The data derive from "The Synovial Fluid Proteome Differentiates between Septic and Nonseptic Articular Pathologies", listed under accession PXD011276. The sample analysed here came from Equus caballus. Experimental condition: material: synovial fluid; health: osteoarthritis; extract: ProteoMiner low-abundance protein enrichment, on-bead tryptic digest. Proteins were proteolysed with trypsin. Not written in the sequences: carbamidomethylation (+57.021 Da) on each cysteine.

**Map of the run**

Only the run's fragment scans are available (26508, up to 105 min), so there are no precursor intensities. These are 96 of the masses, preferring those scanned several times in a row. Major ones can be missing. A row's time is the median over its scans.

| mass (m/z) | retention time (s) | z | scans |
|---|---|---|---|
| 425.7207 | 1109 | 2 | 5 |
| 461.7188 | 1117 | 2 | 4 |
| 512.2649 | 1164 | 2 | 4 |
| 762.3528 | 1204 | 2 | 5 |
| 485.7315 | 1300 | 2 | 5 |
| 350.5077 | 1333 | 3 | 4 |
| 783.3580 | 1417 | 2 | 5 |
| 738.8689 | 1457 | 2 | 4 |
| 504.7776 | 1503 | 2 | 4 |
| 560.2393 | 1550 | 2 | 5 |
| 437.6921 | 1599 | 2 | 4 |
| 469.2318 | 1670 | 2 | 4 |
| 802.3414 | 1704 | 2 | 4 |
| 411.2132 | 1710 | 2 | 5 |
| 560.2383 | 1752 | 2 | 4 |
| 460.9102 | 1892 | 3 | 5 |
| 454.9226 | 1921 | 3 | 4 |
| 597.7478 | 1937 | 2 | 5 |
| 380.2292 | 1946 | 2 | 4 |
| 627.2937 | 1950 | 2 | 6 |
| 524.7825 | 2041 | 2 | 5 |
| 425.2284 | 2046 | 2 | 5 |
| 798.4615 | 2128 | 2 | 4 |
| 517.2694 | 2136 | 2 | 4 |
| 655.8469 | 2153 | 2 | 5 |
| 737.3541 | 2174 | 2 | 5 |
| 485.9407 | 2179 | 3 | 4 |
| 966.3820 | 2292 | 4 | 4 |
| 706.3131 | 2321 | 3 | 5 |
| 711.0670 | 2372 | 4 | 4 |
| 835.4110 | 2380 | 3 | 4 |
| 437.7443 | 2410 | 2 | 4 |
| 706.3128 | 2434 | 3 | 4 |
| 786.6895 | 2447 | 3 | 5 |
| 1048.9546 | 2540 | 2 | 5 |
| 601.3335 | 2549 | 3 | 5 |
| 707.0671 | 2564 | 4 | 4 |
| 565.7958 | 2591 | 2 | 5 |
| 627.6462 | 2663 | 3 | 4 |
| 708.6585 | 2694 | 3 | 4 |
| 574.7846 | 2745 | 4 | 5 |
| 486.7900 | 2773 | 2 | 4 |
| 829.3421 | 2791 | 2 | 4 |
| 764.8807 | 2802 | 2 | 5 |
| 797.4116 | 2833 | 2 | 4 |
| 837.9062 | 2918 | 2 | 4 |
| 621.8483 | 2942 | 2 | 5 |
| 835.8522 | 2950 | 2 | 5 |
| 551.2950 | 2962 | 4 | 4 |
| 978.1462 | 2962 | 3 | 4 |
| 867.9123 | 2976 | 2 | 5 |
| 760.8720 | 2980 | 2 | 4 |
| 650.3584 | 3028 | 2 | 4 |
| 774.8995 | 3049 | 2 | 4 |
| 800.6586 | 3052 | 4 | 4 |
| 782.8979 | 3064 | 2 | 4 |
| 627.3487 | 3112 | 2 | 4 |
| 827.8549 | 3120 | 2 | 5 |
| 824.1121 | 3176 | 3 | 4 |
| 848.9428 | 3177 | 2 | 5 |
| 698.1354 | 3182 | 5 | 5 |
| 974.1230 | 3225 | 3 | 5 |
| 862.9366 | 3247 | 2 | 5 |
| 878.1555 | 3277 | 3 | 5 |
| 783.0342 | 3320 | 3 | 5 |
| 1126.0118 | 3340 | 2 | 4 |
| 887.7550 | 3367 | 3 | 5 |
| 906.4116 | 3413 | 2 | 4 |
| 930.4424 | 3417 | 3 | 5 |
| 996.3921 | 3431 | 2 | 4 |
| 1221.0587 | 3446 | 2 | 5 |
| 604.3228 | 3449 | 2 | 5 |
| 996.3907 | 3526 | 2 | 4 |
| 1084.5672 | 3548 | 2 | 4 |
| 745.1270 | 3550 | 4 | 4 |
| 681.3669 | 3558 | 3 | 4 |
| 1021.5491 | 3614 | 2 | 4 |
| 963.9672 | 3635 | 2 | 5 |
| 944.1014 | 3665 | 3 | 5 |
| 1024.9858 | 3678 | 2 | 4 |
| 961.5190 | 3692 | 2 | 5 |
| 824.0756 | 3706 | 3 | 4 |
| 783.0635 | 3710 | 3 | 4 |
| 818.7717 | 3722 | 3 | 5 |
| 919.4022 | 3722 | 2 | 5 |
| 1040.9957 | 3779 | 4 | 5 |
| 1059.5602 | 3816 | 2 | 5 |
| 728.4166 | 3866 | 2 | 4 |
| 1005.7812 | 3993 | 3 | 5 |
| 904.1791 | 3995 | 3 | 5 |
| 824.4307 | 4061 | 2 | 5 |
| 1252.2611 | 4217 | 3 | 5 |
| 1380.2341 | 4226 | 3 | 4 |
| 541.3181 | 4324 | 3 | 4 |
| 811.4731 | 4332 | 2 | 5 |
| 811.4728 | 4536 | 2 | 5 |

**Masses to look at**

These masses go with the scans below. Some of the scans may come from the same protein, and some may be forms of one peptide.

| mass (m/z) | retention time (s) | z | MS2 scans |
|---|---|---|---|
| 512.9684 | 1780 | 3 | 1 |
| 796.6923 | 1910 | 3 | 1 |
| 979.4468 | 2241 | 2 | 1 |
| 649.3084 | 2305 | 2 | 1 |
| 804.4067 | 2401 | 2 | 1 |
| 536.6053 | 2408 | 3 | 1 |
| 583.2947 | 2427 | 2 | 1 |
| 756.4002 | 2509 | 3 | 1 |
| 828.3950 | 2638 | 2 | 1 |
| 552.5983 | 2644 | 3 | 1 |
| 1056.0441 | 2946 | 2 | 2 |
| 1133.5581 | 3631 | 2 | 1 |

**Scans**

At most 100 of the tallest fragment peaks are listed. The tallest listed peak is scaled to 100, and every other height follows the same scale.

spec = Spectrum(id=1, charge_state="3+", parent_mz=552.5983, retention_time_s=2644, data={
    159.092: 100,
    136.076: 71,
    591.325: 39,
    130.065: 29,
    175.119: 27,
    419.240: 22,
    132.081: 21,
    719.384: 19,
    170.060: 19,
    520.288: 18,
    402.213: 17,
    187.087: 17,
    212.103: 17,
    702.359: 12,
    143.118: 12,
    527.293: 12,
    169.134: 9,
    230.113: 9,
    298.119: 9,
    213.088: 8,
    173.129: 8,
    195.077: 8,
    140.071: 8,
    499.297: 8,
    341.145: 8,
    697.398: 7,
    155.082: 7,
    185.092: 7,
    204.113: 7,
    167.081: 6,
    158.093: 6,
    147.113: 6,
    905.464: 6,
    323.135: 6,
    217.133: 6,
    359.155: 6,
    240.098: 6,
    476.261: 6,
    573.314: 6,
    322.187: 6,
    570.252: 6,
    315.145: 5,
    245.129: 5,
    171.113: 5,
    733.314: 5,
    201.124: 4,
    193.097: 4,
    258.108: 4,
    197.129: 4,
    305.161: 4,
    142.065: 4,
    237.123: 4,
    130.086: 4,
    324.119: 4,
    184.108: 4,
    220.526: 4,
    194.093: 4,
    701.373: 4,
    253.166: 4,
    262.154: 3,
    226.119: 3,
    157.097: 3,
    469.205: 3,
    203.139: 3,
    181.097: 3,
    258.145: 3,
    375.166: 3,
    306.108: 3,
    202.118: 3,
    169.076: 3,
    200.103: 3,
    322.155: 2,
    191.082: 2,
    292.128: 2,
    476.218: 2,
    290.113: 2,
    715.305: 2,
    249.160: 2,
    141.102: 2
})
Fragment ions:
136.076 Imm-Y
158.093 y1-NH3
159.092 Imm-W
175.119 y1
200.103 QA internal
202.118 a2
212.103 b2-H2O
213.088 b2-NH3
217.133 PF-CO internal
230.113 b2
240.098 EQ-H2O internal
245.129 PF internal
258.108 EQ internal
305.161 y2-NH3
315.145 WQ internal
322.187 y2
341.145 b3-H2O
359.155 b3
402.213 y3-NH3
419.240 y3
469.205 b4-H2O
520.288 y4
570.252 b5-H2O
573.314 y5-H2O
591.325 y5
701.373 y6-H2O
702.359 y6-NH3
719.384 y6
733.314 b6-H2O
905.464 y7
Top candidate: QTEQTYWQATPFR
Certainty: secure

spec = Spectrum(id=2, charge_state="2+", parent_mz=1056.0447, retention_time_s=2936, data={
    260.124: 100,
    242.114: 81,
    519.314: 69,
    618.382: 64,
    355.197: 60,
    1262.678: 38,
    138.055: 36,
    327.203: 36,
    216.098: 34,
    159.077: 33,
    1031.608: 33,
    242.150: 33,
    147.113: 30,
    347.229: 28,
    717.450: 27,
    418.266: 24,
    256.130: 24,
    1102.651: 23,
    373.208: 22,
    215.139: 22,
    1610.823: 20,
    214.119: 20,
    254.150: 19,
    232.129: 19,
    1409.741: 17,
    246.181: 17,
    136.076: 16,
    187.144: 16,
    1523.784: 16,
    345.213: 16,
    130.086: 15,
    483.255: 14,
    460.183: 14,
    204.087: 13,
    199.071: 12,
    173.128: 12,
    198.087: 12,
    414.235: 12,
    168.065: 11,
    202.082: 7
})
Fragment ions:
130.086 y1-NH3
147.113 y1
159.077 b2
187.144 TL-CO internal
198.087 QS-H2O internal
202.082 SN internal
215.139 TL internal
216.098 QS internal
232.129 a3
242.114 b3-H2O
242.150 LQ internal
246.181 y2
260.124 b3
327.203 NLV internal
345.213 a4
347.229 y3
355.197 b4-H2O
373.208 b4
414.235 SNLV internal
418.266 y4
483.255 b5-H2O
519.314 y5
618.382 y6
717.450 y7
1031.608 y10
1102.651 y11
1262.678 y12
1409.741 y13
1523.784 y14
1610.823 y15
Top candidate: TGTLQSNFCASNLVVTATVK
Certainty: secure

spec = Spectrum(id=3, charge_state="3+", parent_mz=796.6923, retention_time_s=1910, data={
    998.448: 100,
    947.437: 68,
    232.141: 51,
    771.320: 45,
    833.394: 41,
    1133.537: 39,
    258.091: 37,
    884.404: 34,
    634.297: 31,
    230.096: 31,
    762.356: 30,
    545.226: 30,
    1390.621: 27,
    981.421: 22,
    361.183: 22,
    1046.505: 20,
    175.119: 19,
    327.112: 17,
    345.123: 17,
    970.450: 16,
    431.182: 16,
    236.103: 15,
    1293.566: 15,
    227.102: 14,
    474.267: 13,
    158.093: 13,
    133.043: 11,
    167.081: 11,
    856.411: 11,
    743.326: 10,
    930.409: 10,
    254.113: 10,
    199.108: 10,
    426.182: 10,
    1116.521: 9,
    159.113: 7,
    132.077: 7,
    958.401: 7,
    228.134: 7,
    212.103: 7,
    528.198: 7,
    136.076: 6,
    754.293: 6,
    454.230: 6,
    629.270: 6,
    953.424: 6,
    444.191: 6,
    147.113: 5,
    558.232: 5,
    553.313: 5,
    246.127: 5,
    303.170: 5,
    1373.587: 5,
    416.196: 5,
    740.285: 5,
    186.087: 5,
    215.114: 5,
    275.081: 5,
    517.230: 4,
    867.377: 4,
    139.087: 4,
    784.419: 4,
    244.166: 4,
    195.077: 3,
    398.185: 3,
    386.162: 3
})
Fragment ions:
133.043 Imm-C(cam)
158.093 y1-NH3
175.119 y1
186.087 NA internal
199.108 PE-CO internal
212.103 NP internal
215.114 y2-NH3
227.102 PE internal
228.134 LN internal
230.096 PC-CO internal
232.141 y2
258.091 PC internal
275.081 b2
327.112 PCS-H2O internal
345.123 PCS internal
361.183 y3
386.162 b6 2+
431.182 b3
444.191 PCSV internal
454.230 NPEL internal
474.267 y4
517.230 a4
528.198 b4-NH3
545.226 b4
558.232 PCSVN internal
629.270 PCSVNA internal
634.297 y5
743.326 a6
754.293 b6-NH3
762.356 y6
771.320 b6
833.394 y7
856.411 a7
867.377 b7-NH3
884.404 b7
930.409 y8-NH3
947.437 y8
970.450 y17-H2O 2+
981.421 b8-NH3
998.448 b8
1046.505 y9
1116.521 y10-NH3
1133.537 y10
1293.566 y11
1373.587 y12-NH3
1390.621 y12
Top candidate: NCRNPELNPCSVNAQCIEGR
Certainty: secure

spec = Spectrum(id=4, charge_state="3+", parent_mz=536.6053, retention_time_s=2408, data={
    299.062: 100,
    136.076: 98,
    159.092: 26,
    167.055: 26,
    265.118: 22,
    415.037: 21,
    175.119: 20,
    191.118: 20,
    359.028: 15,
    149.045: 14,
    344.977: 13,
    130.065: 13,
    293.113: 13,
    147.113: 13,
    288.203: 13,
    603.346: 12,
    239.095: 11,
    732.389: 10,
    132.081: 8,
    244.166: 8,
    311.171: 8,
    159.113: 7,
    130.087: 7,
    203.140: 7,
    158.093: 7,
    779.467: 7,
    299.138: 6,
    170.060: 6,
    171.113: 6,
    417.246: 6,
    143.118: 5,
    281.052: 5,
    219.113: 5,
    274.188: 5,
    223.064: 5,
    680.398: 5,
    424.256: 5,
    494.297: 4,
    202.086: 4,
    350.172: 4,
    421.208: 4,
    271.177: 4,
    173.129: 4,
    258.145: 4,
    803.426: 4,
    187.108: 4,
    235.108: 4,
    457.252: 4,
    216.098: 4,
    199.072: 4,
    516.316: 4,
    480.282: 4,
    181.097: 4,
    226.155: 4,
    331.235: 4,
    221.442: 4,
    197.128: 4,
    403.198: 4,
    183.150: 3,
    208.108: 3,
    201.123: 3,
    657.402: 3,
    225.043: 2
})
Fragment ions:
158.093 y1-NH3
175.119 y1
191.118 a2
219.113 b2
271.177 y2-NH3
288.203 y2
417.246 y3
516.316 y4
603.346 y5
732.389 y6
803.426 y7
Top candidate: AFSGLSQNAESVELR
Certainty: secure
Probably mixed in: YEVSVYALK, charge 2, m/z 536.29; its peaks: y1 147.113, b2 293.113, y3 331.235, y4 494.297, y6 680.398, y7 779.467

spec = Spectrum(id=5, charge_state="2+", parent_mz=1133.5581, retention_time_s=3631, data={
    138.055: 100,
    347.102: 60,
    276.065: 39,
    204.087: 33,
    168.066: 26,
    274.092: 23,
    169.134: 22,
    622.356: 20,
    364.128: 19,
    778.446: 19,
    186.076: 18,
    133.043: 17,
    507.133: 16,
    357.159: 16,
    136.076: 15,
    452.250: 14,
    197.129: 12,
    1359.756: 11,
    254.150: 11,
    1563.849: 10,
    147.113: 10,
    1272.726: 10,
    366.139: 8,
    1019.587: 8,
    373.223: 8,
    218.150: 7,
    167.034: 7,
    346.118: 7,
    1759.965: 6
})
Fragment ions:
133.043 a1
147.113 y1
169.134 PV-CO internal
197.129 PV internal
218.150 y2
254.150 PVG internal
276.065 b2
347.102 b3
357.159 CPV internal
452.250 y4
507.133 b4
622.356 y6
778.446 y8
1019.587 y10
1272.726 y13
1359.756 y14
1563.849 y16
1759.965 y18
Top candidate: CDACPVGFSGPVLQGVGISFAK
Certainty: secure

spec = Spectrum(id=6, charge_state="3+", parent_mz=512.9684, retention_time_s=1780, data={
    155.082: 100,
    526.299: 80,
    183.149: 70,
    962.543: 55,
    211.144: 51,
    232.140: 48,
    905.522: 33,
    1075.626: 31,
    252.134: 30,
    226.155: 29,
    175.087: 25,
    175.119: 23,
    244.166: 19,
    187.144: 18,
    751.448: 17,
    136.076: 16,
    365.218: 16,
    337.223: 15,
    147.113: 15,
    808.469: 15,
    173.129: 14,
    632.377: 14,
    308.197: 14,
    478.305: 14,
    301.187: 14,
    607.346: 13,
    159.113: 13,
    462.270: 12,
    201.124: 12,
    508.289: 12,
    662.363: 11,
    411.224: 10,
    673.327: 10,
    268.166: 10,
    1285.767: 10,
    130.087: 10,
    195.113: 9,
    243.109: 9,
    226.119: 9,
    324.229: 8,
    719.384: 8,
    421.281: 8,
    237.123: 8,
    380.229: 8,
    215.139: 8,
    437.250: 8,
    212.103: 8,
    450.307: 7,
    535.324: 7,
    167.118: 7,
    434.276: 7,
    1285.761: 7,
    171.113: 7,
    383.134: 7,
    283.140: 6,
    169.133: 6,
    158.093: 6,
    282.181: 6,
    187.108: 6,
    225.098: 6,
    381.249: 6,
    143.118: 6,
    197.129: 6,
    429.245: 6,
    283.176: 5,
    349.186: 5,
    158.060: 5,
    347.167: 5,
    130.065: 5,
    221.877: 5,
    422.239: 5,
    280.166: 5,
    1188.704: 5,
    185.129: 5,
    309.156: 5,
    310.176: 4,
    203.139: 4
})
Fragment ions:
130.087 y1-NH3
143.118 LG-CO internal
147.113 y1
155.082 b2
167.118 PP-CO internal
171.113 LG internal
183.149 PL-CO internal
195.113 PP internal
211.144 PL internal
212.103 GPG internal
226.119 PGA internal
226.155 y2-H2O
244.166 y2
252.134 b3
268.166 LGP internal
283.140 PGAG internal
283.176 y3-H2O
301.187 y3
308.197 PPL internal
309.156 GPGP internal
324.229 PLL internal
349.186 b4
365.218 GPPL internal
380.229 PGPK internal
381.249 PLLG internal
421.281 PPLL internal
429.245 y5
434.276 a5
462.270 b5
478.305 PPLLG internal
508.289 PKPGAG internal
526.299 y6
535.324 PLLGPG internal
632.377 b7
751.448 y8
808.469 y9
905.522 y10
962.543 y11
1075.626 y12
1188.704 y13
1285.761 y14
Top candidate: PGPPLLGPGPKPGAGPK
Certainty: secure

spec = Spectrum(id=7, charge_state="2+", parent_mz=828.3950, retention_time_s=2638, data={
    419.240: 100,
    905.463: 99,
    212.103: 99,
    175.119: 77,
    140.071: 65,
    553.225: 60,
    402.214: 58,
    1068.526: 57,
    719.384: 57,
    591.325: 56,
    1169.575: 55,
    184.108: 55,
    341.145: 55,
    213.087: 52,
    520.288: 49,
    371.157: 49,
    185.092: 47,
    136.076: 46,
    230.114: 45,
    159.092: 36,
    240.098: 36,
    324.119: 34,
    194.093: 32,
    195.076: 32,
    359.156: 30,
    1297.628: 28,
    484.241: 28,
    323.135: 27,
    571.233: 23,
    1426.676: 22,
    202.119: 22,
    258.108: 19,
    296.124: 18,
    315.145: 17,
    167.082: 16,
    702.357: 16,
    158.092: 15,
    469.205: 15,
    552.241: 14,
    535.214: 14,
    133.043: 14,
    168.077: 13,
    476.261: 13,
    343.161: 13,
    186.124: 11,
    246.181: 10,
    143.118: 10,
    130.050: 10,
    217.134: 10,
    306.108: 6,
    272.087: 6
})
Same neutral mass as scan 1, in a different charge state and at about the same time. The peaks in common include that scan's b2, b3, y1, y3, y4, y5, y6 and y7.
Fragment ions:
136.076 Imm-Y
158.092 y1-NH3
159.092 Imm-W
175.119 y1
202.119 a2
212.103 b2-H2O
213.087 b2-NH3
230.114 b2
240.098 EQ-H2O internal
258.108 EQ internal
315.145 WQ internal
341.145 b3-H2O
359.156 b3
402.214 y3-NH3
419.240 y3
469.205 b4-H2O
520.288 y4
571.233 b5-NH3
591.325 y5
702.357 y6-NH3
719.384 y6
905.463 y7
1068.526 y8
1169.575 y9
1297.628 y10
1426.676 y11
Top candidate: QTEQTYWQATPFR
Certainty: secure

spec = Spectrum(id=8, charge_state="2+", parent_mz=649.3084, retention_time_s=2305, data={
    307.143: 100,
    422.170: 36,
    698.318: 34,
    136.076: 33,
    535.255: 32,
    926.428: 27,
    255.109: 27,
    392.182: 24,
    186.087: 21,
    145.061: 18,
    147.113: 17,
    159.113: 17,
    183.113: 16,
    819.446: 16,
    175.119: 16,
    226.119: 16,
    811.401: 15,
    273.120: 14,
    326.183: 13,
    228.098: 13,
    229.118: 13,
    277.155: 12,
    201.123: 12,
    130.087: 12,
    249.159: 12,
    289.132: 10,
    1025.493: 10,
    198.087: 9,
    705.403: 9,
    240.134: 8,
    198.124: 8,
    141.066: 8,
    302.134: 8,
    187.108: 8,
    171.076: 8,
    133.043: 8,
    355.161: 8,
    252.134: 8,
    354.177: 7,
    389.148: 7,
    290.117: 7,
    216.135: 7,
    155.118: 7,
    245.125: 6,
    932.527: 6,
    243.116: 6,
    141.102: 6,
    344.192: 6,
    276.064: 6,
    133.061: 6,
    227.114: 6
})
Fragment ions:
130.087 y1-NH3
133.043 Imm-C(cam)
136.076 Imm-Y
145.061 GS internal
147.113 y1
159.113 SV-CO internal
186.087 b3
187.108 SV internal
201.123 DL-CO internal
229.118 DL internal
245.125 a4
249.159 LY-CO internal
255.109 b4-H2O
273.120 b4
276.064 DC internal
277.155 LY internal
289.132 y2-H2O
290.117 y2-NH3
302.134 SVD internal
307.143 y2
354.177 b5-H2O
389.148 LDC internal
392.182 DLY internal
422.170 y3
535.255 y4
698.318 y5
811.401 y6
926.428 y7
1025.493 y8
Top candidate: GAGSVDLYLDCK
Certainty: secure

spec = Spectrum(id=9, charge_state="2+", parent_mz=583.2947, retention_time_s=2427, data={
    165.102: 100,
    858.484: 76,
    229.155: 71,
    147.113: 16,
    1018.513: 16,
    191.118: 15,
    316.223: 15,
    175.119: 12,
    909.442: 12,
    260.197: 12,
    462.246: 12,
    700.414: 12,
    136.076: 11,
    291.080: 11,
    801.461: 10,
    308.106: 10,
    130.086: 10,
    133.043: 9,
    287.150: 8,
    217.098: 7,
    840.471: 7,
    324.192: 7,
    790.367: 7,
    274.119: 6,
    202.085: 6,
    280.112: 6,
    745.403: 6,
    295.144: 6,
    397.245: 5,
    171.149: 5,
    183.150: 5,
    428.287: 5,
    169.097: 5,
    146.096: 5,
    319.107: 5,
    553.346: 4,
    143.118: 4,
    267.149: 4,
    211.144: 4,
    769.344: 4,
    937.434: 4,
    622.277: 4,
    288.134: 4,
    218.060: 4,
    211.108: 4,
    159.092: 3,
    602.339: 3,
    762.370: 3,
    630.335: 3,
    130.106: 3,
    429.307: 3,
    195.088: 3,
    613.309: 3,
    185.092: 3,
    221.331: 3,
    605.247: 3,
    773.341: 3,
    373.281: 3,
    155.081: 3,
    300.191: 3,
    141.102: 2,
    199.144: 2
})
Fragment ions:
133.043 Imm-C(cam)
211.144 y2-H2O
229.155 y2
280.112 a2
300.191 y3
308.106 b2
319.107 CGT internal
397.245 y4
462.246 GTFR internal
553.346 y5
700.414 y6
769.344 b6
801.461 y7
840.471 y8-H2O
858.484 y8
909.442 a8
937.434 b8
1018.513 y9
Top candidate: FCGTFRPAPL
Certainty: secure

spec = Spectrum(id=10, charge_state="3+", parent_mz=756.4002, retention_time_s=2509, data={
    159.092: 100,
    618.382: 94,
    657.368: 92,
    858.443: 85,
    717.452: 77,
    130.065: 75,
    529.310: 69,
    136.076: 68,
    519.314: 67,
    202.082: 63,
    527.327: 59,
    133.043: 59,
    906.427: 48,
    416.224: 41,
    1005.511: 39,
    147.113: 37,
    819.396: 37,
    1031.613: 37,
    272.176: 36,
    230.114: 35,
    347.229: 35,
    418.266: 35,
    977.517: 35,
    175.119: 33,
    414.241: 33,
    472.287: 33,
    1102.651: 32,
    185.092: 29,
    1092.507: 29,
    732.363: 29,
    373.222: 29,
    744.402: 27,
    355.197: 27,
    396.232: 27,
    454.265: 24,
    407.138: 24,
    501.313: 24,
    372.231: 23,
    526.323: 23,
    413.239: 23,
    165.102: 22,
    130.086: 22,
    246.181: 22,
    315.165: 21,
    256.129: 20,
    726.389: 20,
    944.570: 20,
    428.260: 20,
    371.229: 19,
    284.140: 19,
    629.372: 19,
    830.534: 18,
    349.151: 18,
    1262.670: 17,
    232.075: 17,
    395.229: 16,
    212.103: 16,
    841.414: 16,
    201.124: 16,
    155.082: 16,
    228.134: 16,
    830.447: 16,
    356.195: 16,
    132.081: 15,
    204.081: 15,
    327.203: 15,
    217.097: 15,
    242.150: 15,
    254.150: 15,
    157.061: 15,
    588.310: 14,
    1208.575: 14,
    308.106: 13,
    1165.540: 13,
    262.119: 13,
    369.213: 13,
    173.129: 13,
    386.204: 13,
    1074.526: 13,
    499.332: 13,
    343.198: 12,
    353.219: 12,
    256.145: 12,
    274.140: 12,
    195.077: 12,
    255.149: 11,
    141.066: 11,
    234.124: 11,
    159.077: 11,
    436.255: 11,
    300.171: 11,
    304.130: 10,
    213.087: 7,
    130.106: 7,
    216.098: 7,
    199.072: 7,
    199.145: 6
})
Against scan 2, this peptide measures about 156.10 Da heavier. The peaks in common include that scan's y3, y4, y5, y6, y7, y10, y11 and y12. Moved by the same mass: scan 2's b3 to 416.224 (b4 here), b4 to 529.310 (b5 here).
Fragment ions:
130.086 y1-NH3
133.043 Imm-C(cam)
147.113 y1
201.124 y4-NH3 2+
246.181 y2
256.129 TAT-H2O internal
274.140 TAT internal
315.165 SNL internal
327.203 NLV internal
343.198 TLQ internal
347.229 y3
349.151 SNF internal
371.229 VVTA internal
386.204 ASNL internal
416.224 b4
418.266 y4
501.313 a5
519.314 y5
529.310 b5
618.382 y6
629.372 a6
657.368 b6
717.452 y7
726.389 b7-H2O
744.402 b7
830.447 a8
830.534 y8
841.414 b8-NH3
858.443 b8
944.570 y9
977.517 a9
1005.511 b9
1031.613 y10
1102.651 y11
1165.540 b10
1262.670 y12
Top candidate: RTGTLQSNFCASNLVVTATVK
Certainty: secure

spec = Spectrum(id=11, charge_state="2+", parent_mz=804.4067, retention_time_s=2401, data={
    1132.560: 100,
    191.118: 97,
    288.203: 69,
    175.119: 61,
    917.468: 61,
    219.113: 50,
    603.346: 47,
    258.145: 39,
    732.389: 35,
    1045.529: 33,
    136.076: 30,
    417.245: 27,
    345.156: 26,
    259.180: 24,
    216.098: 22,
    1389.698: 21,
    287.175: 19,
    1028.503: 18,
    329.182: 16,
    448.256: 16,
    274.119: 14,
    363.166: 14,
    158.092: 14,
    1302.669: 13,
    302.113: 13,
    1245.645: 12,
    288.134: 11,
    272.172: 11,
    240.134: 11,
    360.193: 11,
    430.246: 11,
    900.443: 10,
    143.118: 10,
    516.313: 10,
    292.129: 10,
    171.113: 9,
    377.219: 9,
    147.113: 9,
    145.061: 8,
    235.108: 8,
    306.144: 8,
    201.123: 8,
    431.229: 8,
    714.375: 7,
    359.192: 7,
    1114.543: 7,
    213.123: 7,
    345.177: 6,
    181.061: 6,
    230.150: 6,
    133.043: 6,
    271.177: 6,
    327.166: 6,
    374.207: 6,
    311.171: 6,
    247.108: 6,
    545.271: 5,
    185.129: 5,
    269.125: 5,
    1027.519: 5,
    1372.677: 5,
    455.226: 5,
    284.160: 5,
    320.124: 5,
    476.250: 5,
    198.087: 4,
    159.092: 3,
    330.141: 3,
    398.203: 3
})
Same neutral mass as scan 4, in a different charge state and at about the same time. Recurring here: scan 4's b2, y1, y2, y3, y4, y5 and y6.
Fragment ions:
143.118 GL-CO internal
145.061 SG internal
158.092 y1-NH3
171.113 GL internal
175.119 y1
191.118 a2
198.087 SQ-H2O internal
201.123 LS internal
216.098 SQ internal
219.113 b2
235.108 FS internal
240.134 SGL-H2O internal
258.145 SGL internal
271.177 y2-NH3
274.119 FSG-H2O internal
288.134 b3-H2O
288.203 y2
292.129 FSG internal
306.144 b3
311.171 LSQ-H2O internal
329.182 LSQ internal
330.141 SQN internal
345.156 b4-H2O
345.177 SGLS internal
363.166 b4
417.245 y3
448.256 a5
476.250 b5
516.313 y4
545.271 b6-H2O
603.346 y5
714.375 y6-H2O
732.389 y6
900.443 y8-NH3
917.468 y8
1027.519 y9-H2O
1028.503 y9-NH3
1045.529 y9
1114.543 y10-H2O
1132.560 y10
1245.645 y11
1302.669 y12
1372.677 y13-NH3
1389.698 y13
Top candidate: AFSGLSQNAESVELR
Certainty: secure

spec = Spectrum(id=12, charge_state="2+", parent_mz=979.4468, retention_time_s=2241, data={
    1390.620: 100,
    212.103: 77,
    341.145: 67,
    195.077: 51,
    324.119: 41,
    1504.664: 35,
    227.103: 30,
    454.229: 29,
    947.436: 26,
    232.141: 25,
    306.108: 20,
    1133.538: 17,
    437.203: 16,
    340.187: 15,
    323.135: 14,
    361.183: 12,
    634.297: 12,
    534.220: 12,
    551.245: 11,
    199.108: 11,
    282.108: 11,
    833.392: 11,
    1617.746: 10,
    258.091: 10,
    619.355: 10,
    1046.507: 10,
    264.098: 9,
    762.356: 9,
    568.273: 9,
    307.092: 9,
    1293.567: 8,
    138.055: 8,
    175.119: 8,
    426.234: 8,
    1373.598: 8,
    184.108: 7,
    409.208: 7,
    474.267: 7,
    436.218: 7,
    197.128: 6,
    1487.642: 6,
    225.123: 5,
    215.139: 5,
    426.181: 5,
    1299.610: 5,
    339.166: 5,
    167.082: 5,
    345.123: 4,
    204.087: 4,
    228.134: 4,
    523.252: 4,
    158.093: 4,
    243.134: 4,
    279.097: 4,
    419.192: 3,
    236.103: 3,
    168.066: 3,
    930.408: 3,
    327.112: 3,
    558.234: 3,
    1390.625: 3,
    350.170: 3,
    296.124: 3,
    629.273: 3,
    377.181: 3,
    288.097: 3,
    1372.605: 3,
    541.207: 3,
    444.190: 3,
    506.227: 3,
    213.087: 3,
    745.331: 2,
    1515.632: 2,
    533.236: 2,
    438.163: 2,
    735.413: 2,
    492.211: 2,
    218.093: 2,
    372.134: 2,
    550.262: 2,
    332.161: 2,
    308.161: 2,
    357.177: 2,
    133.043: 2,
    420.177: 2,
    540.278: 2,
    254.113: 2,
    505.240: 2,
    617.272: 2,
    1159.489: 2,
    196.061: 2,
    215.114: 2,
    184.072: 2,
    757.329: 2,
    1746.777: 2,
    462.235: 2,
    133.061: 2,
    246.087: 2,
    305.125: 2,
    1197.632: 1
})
Relative to scan 3, this peptide measures about 430.18 Da lighter. Recurring here: that scan's y5, y6, y7, y8, y9, y10, y11 and y12. Moved by the same mass: that scan's b6 to 341.145 (b3 here), b7 to 454.229 (b4 here), b8 to 568.273 (b5 here).
Fragment ions:
133.043 Imm-C(cam)
158.093 y1-NH3
175.119 y1
184.108 a2
195.077 b2-NH3
199.108 PE-CO internal
212.103 b2
215.114 y2-NH3
215.139 EL-CO internal
225.123 EL-H2O internal
227.103 PE internal
228.134 LN internal
232.141 y2
243.134 EL internal
258.091 PC internal
323.135 b3-H2O
324.119 b3-NH3
327.112 PCS-H2O internal
339.166 ELN-H2O internal
340.187 PEL internal
341.145 b3
345.123 PCS internal
357.177 ELN internal
361.183 y3
372.134 NPC internal
426.234 a4
436.218 b4-H2O
437.203 b4-NH3
444.190 PCSV internal
454.229 b4
474.267 y4
540.278 a5
550.262 b5-H2O
551.245 b5-NH3
558.234 PCSVN internal
568.273 b5
617.272 y5-NH3
629.273 PCSVNA internal
634.297 y5
745.331 y6-NH3
762.356 y6
833.392 y7
930.408 y8-NH3
947.436 y8
1046.507 y9
1133.538 y10
1293.567 y11
1372.605 y12-H2O
1373.598 y12-NH3
1390.620 y12
1487.642 y13-NH3
1504.664 y13
1617.746 y14
1746.777 y15
Top candidate: NPELNPCSVNAQCIEGR
Certainty: secure

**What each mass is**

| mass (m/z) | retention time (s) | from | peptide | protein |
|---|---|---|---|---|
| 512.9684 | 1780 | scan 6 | PGPPLLGPGPKPGAGPK | PCOLCE |
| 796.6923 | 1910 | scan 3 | NCRNPELNPCSVNAQCIEGR | THBS4 |
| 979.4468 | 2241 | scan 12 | NPELNPCSVNAQCIEGR | THBS4 |
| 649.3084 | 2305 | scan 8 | GAGSVDLYLDCK | THBS4 |
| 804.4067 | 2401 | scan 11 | AFSGLSQNAESVELR | THBS4 |
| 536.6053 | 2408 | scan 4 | AFSGLSQNAESVELR | THBS4 |
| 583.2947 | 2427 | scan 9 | FCGTFRPAPL | PCOLCE |
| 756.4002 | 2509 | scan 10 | RTGTLQSNFCASNLVVTATVK | PCOLCE |
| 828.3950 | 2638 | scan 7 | QTEQTYWQATPFR | THBS4 |
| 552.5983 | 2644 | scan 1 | QTEQTYWQATPFR | THBS4 |
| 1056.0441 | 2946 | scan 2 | TGTLQSNFCASNLVVTATVK | PCOLCE |
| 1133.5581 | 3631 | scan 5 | CDACPVGFSGPVLQGVGISFAK | THBS4 |

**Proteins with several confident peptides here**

- Scans 1, 3, 4, 5, 7, 8, 11 and 12: 6 peptides of Thrombospondin-4 (THBS4, F7E0P3). These scans cover residues 137-148, 159-173, 350-371, 423-442 and 815-827 of its 961 residues.
- Scans 2, 6, 9 and 10: 4 peptides of Procollagen C-endopeptidase enhancer (PCOLCE, F6WZ69). These scans cover residues 147-156, 328-344 and 381-401 of its 495 residues.